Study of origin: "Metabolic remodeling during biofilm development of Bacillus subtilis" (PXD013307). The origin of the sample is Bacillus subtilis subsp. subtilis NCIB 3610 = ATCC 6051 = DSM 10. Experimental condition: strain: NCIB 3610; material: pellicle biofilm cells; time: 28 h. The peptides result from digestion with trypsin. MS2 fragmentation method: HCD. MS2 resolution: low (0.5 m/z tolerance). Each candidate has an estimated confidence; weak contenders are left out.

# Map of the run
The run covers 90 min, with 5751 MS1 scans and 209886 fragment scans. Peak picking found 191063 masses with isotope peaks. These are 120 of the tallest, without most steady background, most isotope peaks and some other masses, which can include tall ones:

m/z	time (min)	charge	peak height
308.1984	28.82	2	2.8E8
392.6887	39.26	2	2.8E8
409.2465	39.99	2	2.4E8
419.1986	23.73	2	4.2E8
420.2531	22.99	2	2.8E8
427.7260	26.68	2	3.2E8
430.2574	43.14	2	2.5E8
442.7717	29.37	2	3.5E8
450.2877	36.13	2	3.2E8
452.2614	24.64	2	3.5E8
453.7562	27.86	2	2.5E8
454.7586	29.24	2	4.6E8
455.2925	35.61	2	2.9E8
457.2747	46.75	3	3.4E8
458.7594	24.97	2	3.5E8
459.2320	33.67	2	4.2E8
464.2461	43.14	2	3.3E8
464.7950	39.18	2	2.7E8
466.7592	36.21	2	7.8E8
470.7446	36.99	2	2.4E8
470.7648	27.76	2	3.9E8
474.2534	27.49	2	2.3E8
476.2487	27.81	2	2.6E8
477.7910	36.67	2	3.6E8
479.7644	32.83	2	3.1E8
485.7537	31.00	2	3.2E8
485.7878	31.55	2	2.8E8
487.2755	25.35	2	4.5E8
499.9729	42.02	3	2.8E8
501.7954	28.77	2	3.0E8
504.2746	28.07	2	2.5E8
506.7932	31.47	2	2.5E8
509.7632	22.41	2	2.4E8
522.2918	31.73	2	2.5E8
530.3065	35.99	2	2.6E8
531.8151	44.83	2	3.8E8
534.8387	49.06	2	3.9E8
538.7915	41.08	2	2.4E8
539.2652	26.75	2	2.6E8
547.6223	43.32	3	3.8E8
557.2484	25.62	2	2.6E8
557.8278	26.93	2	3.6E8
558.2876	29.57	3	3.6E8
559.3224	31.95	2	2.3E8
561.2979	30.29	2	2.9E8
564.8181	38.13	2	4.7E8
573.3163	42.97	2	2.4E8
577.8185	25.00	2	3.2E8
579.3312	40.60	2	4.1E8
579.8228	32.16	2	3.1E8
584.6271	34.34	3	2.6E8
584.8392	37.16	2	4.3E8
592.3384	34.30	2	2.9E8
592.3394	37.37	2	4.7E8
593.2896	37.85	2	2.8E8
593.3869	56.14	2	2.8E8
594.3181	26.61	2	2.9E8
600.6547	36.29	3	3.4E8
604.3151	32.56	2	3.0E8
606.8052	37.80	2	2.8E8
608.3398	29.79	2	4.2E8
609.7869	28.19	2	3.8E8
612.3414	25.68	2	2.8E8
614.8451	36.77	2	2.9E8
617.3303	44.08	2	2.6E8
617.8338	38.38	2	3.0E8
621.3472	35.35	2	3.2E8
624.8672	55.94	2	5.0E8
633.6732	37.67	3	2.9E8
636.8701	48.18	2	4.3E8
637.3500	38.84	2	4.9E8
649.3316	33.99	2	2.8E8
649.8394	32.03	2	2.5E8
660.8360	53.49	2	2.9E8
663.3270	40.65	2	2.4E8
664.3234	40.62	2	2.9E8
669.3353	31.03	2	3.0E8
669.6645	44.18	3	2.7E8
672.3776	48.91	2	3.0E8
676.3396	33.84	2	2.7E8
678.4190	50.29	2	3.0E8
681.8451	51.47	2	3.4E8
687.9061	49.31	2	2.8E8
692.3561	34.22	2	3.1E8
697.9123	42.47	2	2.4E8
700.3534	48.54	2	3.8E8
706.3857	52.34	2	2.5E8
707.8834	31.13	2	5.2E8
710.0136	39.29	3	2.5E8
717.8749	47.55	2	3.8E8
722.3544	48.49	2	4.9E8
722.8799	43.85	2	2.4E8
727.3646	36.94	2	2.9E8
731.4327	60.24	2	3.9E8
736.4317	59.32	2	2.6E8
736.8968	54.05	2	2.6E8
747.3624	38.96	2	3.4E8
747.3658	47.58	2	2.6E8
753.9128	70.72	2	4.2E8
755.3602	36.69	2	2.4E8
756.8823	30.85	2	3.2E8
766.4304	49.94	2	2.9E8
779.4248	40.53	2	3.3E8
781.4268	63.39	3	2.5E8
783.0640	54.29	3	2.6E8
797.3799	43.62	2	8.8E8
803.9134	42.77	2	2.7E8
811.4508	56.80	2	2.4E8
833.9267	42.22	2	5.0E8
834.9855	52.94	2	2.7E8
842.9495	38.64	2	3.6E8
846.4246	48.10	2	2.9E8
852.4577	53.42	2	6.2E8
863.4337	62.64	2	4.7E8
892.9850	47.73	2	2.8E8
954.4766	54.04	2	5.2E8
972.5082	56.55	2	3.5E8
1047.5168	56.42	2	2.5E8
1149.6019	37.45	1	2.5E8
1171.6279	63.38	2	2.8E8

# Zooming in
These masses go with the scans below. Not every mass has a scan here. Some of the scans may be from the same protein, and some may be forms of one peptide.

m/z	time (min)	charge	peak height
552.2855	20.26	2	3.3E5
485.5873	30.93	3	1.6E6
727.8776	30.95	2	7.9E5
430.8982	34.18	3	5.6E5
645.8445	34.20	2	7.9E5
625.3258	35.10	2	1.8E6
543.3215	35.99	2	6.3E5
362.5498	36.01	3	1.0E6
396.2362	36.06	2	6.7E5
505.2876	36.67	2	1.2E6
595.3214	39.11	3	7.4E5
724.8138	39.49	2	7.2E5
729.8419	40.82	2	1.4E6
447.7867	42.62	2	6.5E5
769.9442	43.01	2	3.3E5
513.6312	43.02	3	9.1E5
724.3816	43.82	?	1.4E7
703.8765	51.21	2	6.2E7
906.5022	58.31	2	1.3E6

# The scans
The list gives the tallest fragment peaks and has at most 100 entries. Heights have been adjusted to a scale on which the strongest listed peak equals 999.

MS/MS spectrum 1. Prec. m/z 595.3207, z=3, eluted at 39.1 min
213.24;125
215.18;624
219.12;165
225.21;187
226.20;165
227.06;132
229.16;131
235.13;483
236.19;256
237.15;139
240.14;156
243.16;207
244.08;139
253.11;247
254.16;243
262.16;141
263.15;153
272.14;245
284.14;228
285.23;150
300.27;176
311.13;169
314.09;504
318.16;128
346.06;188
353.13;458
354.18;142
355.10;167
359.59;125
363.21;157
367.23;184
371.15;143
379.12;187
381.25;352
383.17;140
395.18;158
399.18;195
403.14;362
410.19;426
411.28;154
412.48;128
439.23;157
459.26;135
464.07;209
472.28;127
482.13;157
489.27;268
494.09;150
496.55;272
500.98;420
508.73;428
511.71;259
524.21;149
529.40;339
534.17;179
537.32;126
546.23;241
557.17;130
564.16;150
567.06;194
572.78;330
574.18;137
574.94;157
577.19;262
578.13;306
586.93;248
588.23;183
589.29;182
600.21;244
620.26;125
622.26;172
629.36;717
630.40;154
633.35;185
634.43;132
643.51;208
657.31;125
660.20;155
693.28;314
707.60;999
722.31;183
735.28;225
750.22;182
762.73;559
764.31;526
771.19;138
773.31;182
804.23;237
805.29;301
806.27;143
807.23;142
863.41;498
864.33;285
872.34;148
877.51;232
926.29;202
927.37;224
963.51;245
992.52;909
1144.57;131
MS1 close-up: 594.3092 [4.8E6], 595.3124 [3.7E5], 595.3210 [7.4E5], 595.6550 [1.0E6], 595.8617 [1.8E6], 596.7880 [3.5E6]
Likeliest peptide: ELQGVLSGHGAFVQSVR
Est. probability: 99%
Protein: Probable licABCH operon regulator (licR, P46321)
Peak assignments: 215.18: a2; 243.16: b2; 353.13: b3-H2O or y10+++; 371.15: b3; 410.19: b4-H2O; 411.28: b4-H2O isotope; 472.28: y4-NH3 or y14+++; 489.27: y4; 500.98: y9++; 529.40: y10++; 572.78: y11++; 588.23: y5; 629.36: y12++; 707.60: y14++; 735.28: y6; 805.29: b16++; 863.41: y8; 864.33: y8 isotope; 1144.57: y11

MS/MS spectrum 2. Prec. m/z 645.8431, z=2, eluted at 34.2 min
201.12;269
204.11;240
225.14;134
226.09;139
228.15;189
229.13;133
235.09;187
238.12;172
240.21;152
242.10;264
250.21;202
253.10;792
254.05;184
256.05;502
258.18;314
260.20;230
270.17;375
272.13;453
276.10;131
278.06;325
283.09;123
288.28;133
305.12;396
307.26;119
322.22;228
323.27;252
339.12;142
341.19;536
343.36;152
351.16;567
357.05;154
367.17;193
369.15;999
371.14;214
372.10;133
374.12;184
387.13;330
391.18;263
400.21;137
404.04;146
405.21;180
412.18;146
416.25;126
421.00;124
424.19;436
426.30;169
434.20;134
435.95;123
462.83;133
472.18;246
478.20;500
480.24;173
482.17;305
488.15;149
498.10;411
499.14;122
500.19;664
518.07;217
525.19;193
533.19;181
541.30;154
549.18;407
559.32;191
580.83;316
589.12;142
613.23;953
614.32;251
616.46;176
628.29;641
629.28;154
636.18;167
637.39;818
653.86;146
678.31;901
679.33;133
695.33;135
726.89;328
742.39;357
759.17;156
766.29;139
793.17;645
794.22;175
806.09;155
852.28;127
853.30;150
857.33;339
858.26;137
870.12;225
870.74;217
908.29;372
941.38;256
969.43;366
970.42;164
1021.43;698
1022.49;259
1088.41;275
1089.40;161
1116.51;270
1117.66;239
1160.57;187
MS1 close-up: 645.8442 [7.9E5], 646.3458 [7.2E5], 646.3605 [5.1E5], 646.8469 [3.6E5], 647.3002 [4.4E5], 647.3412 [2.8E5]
Likeliest peptide: LRIDDEQVFR
Est. probability: 99%
Protein: Probable licABCH operon regulator (licR, P46321)
Peak assignments: 242.10: a2; 253.10: b2-NH3; 270.17: b2; 322.22: y2; 480.24: b4-H2O; 498.10: b4; 499.14: b4 isotope; 549.18: y4; 613.23: b5; 614.32: b5 isotope; 678.31: y5; 679.33: y5 isotope; 742.39: b6; 793.17: y6; 794.22: y6 isotope; 853.30: b7-NH3; 908.29: y7; 969.43: b8; 970.42: b8 isotope; 1021.43: y8; 1022.49: y8 isotope; 1116.51: b9; 1117.66: b9 isotope

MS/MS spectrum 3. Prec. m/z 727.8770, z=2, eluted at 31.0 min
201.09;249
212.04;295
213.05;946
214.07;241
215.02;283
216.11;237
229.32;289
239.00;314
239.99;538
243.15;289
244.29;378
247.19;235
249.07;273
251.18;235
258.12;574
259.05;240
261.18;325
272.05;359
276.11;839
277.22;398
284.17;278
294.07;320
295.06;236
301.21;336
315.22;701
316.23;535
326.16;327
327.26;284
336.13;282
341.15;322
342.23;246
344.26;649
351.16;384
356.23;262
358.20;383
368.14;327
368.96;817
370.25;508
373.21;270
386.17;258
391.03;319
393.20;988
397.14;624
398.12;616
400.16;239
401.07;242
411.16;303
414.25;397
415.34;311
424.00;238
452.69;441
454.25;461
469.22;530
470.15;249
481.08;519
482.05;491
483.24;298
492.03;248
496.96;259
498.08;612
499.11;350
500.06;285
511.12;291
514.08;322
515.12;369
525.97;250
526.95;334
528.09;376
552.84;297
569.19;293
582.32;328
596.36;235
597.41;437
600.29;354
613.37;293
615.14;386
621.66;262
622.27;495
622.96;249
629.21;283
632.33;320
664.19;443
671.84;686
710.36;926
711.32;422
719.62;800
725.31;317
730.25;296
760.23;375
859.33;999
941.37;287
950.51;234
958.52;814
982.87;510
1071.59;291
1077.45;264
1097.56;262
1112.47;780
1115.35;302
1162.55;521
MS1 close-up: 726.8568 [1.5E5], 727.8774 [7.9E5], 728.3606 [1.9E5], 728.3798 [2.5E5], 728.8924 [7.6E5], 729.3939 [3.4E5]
Likeliest peptide: IVMETRPNYGFK
Est. probability: 99%
Protein: Probable licABCH operon regulator (licR, P46321)
Peak assignments: 213.05: b2; 294.07: y2; 344.26: b3; 351.16: y3; 492.03: y8++; 725.31: y6; 730.25: b6; 941.37: b8

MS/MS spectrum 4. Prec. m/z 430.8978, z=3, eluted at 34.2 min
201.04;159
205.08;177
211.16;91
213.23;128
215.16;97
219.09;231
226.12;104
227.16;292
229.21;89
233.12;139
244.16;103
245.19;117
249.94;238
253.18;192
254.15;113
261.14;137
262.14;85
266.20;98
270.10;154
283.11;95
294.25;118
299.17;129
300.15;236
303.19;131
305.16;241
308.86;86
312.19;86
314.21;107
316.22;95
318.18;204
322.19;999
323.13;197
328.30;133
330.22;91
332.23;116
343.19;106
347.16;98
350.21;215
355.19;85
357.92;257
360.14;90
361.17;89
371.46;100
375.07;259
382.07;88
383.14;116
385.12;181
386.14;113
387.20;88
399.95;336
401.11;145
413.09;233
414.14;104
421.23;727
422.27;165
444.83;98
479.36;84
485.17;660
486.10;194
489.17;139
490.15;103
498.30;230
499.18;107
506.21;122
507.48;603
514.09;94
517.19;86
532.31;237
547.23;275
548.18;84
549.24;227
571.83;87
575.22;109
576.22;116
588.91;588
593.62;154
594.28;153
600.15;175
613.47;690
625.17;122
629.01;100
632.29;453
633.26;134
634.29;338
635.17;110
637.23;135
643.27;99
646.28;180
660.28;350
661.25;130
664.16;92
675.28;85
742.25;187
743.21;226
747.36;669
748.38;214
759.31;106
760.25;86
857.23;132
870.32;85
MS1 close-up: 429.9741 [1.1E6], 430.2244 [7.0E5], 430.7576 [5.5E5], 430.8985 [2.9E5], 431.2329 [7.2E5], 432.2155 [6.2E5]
Same neutral mass as scan 2, in a different charge state and at about the same time. The peaks in common include that scan's b2, b4, b5, y2 and y4.
Likeliest peptide: LRIDDEQVFR
Est. probability: 99%
Protein: Probable licABCH operon regulator (licR, P46321)
Peak assignments: 253.18: b2-NH3; 270.10: b2; 305.16: y2-NH3; 322.19: y2; 421.23: y3; 422.27: y3 isotope; 485.17: b8++; 498.30: b4; 532.31: y4-NH3; 549.24: y4; 613.47: b5

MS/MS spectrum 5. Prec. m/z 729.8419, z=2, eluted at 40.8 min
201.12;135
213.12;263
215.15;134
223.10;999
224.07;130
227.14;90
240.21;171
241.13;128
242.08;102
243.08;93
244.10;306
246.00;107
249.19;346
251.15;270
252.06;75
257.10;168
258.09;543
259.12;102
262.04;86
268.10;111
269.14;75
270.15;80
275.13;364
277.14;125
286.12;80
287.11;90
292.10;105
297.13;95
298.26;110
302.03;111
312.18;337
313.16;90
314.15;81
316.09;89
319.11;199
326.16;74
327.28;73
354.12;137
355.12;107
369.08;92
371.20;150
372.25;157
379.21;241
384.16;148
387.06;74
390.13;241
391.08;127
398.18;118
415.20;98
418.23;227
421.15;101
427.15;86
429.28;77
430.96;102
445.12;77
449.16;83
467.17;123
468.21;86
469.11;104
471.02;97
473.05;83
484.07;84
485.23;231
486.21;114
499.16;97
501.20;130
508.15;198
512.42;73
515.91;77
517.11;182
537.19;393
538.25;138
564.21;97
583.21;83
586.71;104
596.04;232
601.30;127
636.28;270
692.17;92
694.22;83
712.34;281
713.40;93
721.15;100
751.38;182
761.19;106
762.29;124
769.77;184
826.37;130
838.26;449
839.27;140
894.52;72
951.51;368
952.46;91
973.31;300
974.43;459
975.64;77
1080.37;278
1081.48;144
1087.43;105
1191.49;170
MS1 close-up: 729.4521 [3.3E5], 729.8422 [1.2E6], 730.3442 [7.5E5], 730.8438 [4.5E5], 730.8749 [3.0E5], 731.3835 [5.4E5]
Likeliest peptide: SYQELSDVFDQK
Est. probability: 99%
Protein: Probable licABCH operon regulator (licR, P46321)
Peak assignments: 223.10: a2; 251.15: b2; 257.10: y2-H2O; 258.09: y2-NH3; 275.13: y2; 379.21: b3; 390.13: y3; 508.15: b4; 537.19: y4; 538.25: y4 isotope; 636.28: y5; 751.38: y6; 838.26: y7; 839.27: y7 isotope; 894.52: a8; 951.51: y8; 952.46: y8 isotope; 1080.37: y9; 1081.48: y9 isotope

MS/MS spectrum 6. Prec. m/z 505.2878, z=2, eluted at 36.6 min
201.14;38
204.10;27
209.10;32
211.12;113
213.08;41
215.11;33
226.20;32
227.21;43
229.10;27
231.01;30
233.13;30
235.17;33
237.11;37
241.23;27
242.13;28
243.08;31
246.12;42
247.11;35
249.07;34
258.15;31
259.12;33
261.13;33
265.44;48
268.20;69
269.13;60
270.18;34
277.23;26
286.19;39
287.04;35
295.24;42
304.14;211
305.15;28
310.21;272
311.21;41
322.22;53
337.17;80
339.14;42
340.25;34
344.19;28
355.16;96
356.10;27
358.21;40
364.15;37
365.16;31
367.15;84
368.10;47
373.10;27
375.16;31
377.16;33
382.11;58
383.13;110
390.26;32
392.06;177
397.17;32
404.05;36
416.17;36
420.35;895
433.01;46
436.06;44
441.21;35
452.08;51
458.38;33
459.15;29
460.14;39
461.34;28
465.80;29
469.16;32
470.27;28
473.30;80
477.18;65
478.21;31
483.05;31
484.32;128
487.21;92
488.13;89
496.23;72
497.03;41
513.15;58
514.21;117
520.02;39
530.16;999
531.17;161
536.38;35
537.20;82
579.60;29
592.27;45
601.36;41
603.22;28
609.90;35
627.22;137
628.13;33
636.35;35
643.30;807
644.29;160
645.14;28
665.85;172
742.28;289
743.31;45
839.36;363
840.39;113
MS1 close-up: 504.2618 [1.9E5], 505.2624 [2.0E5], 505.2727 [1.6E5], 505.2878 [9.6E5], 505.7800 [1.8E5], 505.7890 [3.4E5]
Likeliest peptide: GLPVLPEER
Est. probability: 99%
Protein: Probable licABCH operon regulator (licR, P46321)
Peak assignments: 304.14: y2; 367.15: b4; 420.35: y7++; 513.15: y4-NH3; 530.16: y4; 531.17: y4 isotope; 643.30: y5; 644.29: y5 isotope; 742.28: y6; 743.31: y6 isotope; 839.36: y7; 840.39: y7 isotope

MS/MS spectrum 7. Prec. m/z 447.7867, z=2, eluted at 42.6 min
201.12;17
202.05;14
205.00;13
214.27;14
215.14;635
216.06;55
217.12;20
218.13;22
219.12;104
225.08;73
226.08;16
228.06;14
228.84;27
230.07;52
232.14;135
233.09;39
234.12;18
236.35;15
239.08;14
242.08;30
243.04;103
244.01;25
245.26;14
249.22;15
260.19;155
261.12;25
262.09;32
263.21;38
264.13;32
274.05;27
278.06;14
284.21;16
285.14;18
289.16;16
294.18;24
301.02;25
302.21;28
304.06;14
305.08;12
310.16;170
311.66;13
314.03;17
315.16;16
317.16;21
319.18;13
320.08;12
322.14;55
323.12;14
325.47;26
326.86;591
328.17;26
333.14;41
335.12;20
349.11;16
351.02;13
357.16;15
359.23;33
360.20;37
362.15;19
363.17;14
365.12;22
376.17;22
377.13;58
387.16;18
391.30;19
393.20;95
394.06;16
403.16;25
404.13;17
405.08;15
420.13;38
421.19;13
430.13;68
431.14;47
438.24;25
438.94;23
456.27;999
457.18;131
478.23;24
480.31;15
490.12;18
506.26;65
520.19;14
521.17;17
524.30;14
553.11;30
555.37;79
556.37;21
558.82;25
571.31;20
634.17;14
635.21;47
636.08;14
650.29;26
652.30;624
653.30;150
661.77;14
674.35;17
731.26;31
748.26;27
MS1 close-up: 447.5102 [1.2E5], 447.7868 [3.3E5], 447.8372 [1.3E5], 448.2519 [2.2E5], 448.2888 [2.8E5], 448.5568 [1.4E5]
Likeliest peptide: ELPVPVLK
Est. probability: 99%
Protein: Probable licABCH operon regulator (licR, P46321)
Peak assignments: 215.14: a2; 225.08: b2-H2O; 242.08: y2-H2O; 243.04: b2; 260.19: y2; 322.14: b3-H2O; 326.86: y6++; 359.23: y3; 456.27: y4; 457.18: y4 isotope; 555.37: y5; 556.37: y5 isotope; 652.30: y6; 653.30: y6 isotope

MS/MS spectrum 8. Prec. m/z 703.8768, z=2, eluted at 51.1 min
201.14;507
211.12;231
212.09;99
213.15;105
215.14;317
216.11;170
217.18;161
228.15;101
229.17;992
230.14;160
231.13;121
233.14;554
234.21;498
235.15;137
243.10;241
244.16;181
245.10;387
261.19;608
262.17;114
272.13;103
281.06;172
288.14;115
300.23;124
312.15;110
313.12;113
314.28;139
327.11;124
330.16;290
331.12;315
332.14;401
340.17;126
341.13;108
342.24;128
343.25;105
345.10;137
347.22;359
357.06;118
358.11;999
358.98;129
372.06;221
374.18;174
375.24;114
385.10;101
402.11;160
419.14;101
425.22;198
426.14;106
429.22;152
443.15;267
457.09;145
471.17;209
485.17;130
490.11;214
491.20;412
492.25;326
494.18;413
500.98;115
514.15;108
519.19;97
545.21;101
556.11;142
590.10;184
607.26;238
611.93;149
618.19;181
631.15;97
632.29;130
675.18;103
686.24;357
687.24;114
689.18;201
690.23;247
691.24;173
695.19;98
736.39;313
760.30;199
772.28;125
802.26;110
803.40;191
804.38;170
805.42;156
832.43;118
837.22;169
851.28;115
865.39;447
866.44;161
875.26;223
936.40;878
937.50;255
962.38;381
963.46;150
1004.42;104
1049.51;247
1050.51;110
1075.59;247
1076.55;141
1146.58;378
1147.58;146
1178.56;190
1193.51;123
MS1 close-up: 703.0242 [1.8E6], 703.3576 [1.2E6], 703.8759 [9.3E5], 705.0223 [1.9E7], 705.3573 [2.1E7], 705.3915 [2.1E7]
Likeliest peptide: LDELAEELFISK
Est. probability: 99%
Protein: Probable licABCH operon regulator (licR, P46321)
Peak assignments: 201.14: a2; 211.12: b2-H2O; 229.17: b2; 330.16: a3 or y3-NH3; 340.17: b3-H2O; 347.22: y3; 358.11: b3; 358.98: b3 isotope; 471.17: b4; 494.18: y4; 607.26: y5; 736.39: y6; 865.39: y7; 866.44: y7 isotope; 936.40: y8; 937.50: y8 isotope; 1049.51: y9; 1050.51: y9 isotope; 1178.56: y10

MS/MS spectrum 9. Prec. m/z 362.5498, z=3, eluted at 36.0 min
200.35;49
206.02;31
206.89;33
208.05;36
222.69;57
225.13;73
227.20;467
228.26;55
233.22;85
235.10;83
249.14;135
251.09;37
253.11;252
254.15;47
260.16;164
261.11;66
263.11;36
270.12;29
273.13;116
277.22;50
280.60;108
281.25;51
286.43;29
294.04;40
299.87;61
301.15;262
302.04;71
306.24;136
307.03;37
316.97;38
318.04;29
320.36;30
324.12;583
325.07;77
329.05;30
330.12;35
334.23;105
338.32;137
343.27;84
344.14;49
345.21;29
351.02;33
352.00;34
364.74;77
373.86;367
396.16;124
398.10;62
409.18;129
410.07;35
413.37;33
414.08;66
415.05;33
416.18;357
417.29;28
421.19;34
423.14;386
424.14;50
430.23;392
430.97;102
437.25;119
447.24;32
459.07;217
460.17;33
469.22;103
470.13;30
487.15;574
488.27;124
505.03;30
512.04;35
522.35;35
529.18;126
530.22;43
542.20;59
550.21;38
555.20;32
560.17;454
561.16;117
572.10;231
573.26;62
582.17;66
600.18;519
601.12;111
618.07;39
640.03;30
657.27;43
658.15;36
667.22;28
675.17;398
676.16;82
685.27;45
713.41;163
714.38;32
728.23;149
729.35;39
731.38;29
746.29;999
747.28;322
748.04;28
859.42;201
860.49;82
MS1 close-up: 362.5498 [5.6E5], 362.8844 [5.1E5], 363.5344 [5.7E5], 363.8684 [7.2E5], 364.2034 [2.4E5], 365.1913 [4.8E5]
Likeliest peptide: LLLADHYLK
Est. probability: 99%
Protein: Probable licABCH operon regulator (licR, P46321)
Peak assignments: 227.20: b2; 260.16: y2; 280.60: y4++; 338.32: y5++; 373.86: y6++; 423.14: y3; 424.14: y3 isotope; 430.23: y7++; 487.15: y8++; 560.17: y4; 561.16: y4 isotope; 675.17: y5; 676.16: y5 isotope; 746.29: y6; 747.28: y6 isotope; 859.42: y7; 860.49: y7 isotope

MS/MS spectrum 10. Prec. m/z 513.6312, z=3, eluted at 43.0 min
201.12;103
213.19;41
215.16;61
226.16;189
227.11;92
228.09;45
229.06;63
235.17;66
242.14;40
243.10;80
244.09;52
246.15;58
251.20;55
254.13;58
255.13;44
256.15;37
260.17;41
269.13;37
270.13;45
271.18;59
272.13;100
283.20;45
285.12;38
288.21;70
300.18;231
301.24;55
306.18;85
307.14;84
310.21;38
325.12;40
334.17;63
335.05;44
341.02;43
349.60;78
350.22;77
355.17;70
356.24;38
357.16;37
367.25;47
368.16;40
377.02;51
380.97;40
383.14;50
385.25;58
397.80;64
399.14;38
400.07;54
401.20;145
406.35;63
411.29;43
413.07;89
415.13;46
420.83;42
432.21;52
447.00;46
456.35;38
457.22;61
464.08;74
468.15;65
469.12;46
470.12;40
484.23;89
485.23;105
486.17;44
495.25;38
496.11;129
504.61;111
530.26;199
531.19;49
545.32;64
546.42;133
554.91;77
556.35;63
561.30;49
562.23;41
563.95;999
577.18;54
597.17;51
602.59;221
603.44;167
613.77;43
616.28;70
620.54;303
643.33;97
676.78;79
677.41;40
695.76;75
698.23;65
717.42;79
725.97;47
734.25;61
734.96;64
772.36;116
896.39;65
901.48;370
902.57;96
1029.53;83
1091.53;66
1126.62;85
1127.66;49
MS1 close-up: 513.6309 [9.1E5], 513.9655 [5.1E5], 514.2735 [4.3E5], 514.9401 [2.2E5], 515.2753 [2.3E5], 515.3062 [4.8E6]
Likeliest peptide: ADILPKEEIEIIR
Est. probability: 99%
Protein: Probable licABCH operon regulator (licR, P46321)
Peak assignments: 201.12: y3++; 270.13: y2-H2O; 272.13: a3; 288.21: y2; 300.18: b3; 401.20: y3; 413.07: b4; 530.26: y4; 531.19: y4 isotope; 563.95: y9++; 620.54: y10++; 643.33: y5; 772.36: y6; 896.39: b8; 901.48: y7; 902.57: y7 isotope; 1029.53: y8; 1126.62: y9; 1127.66: y9 isotope

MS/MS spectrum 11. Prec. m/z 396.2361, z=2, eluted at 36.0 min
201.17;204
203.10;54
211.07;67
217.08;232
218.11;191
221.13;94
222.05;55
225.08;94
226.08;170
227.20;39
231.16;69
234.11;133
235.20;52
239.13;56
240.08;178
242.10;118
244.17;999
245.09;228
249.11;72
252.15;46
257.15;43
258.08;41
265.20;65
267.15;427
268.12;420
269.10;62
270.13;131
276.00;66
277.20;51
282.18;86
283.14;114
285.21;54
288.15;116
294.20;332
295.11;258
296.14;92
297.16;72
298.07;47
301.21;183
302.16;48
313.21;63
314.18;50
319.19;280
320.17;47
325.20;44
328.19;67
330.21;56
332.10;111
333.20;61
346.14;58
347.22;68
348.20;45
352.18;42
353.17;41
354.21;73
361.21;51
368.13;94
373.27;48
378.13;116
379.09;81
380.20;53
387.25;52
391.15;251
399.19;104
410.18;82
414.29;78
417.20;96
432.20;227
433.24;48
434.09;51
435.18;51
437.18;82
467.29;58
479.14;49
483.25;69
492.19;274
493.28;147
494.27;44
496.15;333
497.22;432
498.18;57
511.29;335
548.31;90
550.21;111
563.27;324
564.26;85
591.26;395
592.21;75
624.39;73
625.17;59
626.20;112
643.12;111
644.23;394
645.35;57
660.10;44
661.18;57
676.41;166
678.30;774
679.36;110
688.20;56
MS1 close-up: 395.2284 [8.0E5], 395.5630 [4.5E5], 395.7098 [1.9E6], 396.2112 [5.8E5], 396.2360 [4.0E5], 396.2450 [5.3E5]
Likeliest peptide: LSVTFPK
Est. probability: 99%
Protein: Probable licABCH operon regulator (licR, P46321)
Peak assignments: 201.17: b2; 226.08: y2-H2O; 244.17: y2; 282.18: b3-H2O; 391.15: y3; 492.19: y4; 548.31: b5; 591.26: y5; 592.21: y5 isotope; 678.30: y6; 679.36: y6 isotope

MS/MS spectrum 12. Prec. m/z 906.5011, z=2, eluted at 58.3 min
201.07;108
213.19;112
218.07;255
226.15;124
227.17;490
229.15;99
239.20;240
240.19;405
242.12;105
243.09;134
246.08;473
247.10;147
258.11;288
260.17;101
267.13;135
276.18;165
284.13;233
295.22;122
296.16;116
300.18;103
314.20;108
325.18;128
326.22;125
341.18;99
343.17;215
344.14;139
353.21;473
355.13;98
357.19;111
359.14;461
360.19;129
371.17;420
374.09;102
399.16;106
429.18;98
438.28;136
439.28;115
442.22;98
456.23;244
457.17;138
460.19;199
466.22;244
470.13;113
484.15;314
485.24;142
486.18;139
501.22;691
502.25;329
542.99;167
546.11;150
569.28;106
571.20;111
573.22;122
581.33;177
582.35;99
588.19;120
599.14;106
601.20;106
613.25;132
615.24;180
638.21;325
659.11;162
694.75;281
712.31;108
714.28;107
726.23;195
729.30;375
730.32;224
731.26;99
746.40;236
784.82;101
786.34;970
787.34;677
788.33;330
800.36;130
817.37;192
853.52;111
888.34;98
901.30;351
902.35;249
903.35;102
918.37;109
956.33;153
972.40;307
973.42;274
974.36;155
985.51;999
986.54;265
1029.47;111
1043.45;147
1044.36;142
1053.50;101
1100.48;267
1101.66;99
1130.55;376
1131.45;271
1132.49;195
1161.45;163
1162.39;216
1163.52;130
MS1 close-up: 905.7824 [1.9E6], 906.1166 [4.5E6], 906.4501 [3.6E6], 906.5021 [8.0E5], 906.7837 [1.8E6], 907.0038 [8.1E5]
Likeliest peptide: LLGSILDDPAAMNQLIK
Est. probability: 98%
Protein: Probable licABCH operon regulator (licR, P46321)
Peak assignments: 227.17: b2; 242.12: y2-H2O; 243.09: y2-NH3; 260.17: y2; 284.13: b3; 343.17: a4; 353.21: b4-H2O; 371.17: b4; 456.23: a5; 466.22: b5-H2O; 484.15: b5; 501.22: y4; 615.24: y5; 712.31: b7; 729.30: y6-NH3; 730.32: y6-NH3 isotope; 746.40: y6; 800.36: y7-NH3; 817.37: y7; 888.34: y8; 985.51: y9; 986.54: y9 isotope; 1100.48: y10; 1101.66: y10 isotope

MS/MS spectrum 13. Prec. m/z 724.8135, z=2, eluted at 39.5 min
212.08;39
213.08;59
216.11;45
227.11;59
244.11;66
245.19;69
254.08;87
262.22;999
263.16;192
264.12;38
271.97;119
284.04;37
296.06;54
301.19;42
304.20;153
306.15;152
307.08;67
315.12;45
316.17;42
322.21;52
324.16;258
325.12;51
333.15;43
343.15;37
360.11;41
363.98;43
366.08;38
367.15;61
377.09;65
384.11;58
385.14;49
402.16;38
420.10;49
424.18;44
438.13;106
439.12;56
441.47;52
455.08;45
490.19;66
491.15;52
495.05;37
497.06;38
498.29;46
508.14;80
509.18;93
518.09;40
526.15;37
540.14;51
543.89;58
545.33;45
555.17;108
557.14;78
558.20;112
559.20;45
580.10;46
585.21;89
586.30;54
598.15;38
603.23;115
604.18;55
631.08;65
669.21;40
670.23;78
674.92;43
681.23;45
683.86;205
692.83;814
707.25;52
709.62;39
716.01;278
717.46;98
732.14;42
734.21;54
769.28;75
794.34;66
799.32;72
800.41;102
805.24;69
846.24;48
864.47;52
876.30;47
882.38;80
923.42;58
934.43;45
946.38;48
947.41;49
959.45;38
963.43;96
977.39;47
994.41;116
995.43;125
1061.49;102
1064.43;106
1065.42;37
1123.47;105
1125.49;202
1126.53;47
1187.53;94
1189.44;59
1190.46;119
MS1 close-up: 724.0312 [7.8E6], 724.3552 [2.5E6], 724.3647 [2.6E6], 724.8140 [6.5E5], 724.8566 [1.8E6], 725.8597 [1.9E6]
Likeliest peptide: YC(cam)MAEYIVDER
Est. probability: 99%
Protein: Probable licABCH operon regulator (licR, P46321)
Peak assignments: 296.06: a2; 304.20: y2; 306.15: b2-H2O; 324.16: b2; 402.16: y3-NH3; 455.08: b3; 508.14: b4-H2O; 526.15: b4; 716.01: precursor-H2O++; 794.34: y6; 800.41: b6-H2O; 923.42: y7; 994.41: y8; 1125.49: y9; 1126.53: y9 isotope

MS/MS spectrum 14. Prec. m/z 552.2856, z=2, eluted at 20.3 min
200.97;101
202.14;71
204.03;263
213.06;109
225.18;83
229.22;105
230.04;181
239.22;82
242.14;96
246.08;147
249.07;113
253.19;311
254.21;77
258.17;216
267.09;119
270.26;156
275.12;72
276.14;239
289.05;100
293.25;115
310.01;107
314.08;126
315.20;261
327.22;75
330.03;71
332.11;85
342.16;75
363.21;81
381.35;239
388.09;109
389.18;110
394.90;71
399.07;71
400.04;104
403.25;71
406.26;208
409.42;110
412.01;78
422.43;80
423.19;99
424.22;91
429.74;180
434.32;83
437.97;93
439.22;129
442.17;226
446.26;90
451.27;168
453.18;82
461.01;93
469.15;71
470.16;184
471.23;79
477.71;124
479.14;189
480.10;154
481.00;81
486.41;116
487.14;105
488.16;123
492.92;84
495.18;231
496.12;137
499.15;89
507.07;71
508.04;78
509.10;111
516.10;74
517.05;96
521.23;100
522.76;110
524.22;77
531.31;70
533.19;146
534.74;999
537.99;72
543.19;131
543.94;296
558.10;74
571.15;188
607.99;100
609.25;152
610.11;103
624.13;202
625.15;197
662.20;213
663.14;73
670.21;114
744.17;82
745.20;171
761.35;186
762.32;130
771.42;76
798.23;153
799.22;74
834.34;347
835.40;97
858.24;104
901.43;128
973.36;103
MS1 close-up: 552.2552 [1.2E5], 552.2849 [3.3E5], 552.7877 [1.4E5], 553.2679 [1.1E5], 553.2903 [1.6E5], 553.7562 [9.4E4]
Likeliest peptide: LRGDEVQMR
Est. probability: 99%
Protein: Probable licABCH operon regulator (licR, P46321)
Peak assignments: 242.14: a2; 253.19: b2-NH3; 270.26: b2; 327.22: b3; 434.32: y3; 442.17: b4; 516.10: y4-NH3; 533.19: y4; 571.15: b5; 662.20: y5; 663.14: y5 isotope; 670.21: b6; 798.23: b7; 799.22: b7 isotope; 834.34: y7; 835.40: y7 isotope

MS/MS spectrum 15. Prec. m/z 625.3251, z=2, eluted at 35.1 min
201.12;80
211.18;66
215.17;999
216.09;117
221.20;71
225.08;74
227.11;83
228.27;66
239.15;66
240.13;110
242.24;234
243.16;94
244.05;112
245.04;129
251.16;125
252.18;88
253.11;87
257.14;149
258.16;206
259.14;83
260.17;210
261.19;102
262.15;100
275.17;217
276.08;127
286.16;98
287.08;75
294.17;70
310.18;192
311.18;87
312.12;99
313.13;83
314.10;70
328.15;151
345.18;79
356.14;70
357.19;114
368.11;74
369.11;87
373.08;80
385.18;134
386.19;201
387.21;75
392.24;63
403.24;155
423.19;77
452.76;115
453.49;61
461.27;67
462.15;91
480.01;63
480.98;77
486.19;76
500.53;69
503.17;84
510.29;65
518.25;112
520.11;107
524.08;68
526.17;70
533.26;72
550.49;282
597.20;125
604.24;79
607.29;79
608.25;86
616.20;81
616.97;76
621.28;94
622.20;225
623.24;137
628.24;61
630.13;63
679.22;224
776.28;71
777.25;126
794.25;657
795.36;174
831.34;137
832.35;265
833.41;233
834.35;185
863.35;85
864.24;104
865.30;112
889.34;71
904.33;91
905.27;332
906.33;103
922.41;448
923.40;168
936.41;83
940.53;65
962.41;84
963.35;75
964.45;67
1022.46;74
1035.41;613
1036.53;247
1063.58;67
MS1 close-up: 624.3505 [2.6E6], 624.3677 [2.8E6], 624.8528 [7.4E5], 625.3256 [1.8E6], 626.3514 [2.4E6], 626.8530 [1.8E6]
Likeliest peptide: TLLQDEFQQK
Est. probability: 99%
Protein: Probable licABCH operon regulator (licR, P46321)
Peak assignments: 215.17: b2; 257.14: y2-H2O; 258.16: y2-NH3; 275.17: y2; 310.18: b3-H2O; 328.15: b3; 385.18: y3-H2O; 386.19: y3-NH3; 387.21: y3-NH3 isotope; 403.24: y3; 518.25: y8++; 533.26: y4-NH3; 616.20: precursor-H2O++; 679.22: y5; 776.28: y6-H2O; 794.25: y6; 795.36: y6 isotope; 922.41: y7; 923.40: y7 isotope; 1035.41: y8; 1036.53: y8 isotope

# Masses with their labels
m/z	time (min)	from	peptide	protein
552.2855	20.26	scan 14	LRGDEVQMR	licR
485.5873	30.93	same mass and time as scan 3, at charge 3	IVMETRPNYGFK	licR
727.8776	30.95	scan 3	IVMETRPNYGFK	licR
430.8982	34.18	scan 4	LRIDDEQVFR	licR
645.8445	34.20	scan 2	LRIDDEQVFR	licR
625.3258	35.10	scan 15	TLLQDEFQQK	licR
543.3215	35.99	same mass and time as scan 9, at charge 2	LLLADHYLK	licR
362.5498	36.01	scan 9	LLLADHYLK	licR
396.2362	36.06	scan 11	LSVTFPK	licR
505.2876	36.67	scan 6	GLPVLPEER	licR
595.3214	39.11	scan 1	ELQGVLSGHGAFVQSVR	licR
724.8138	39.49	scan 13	YC(cam)MAEYIVDER	licR
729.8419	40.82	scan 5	SYQELSDVFDQK	licR
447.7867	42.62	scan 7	ELPVPVLK	licR
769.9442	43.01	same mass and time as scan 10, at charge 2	ADILPKEEIEIIR	licR
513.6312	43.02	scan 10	ADILPKEEIEIIR	licR
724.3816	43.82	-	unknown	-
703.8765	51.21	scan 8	LDELAEELFISK	licR
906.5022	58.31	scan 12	LLGSILDDPAAMNQLIK	licR

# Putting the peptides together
- Scans 1, 2, 3, 4, 5, 6, 7, 8, 9, 10, 11, 12, 13, 14 and 15: 14 peptides of Probable licABCH operon regulator (licR, P46321). These scans cover residues 42-58, 64-83, 85-93, 101-121, 140-171, 182-194, 263-269, 466-473, 608-624 and 627-638 of its 641 residues.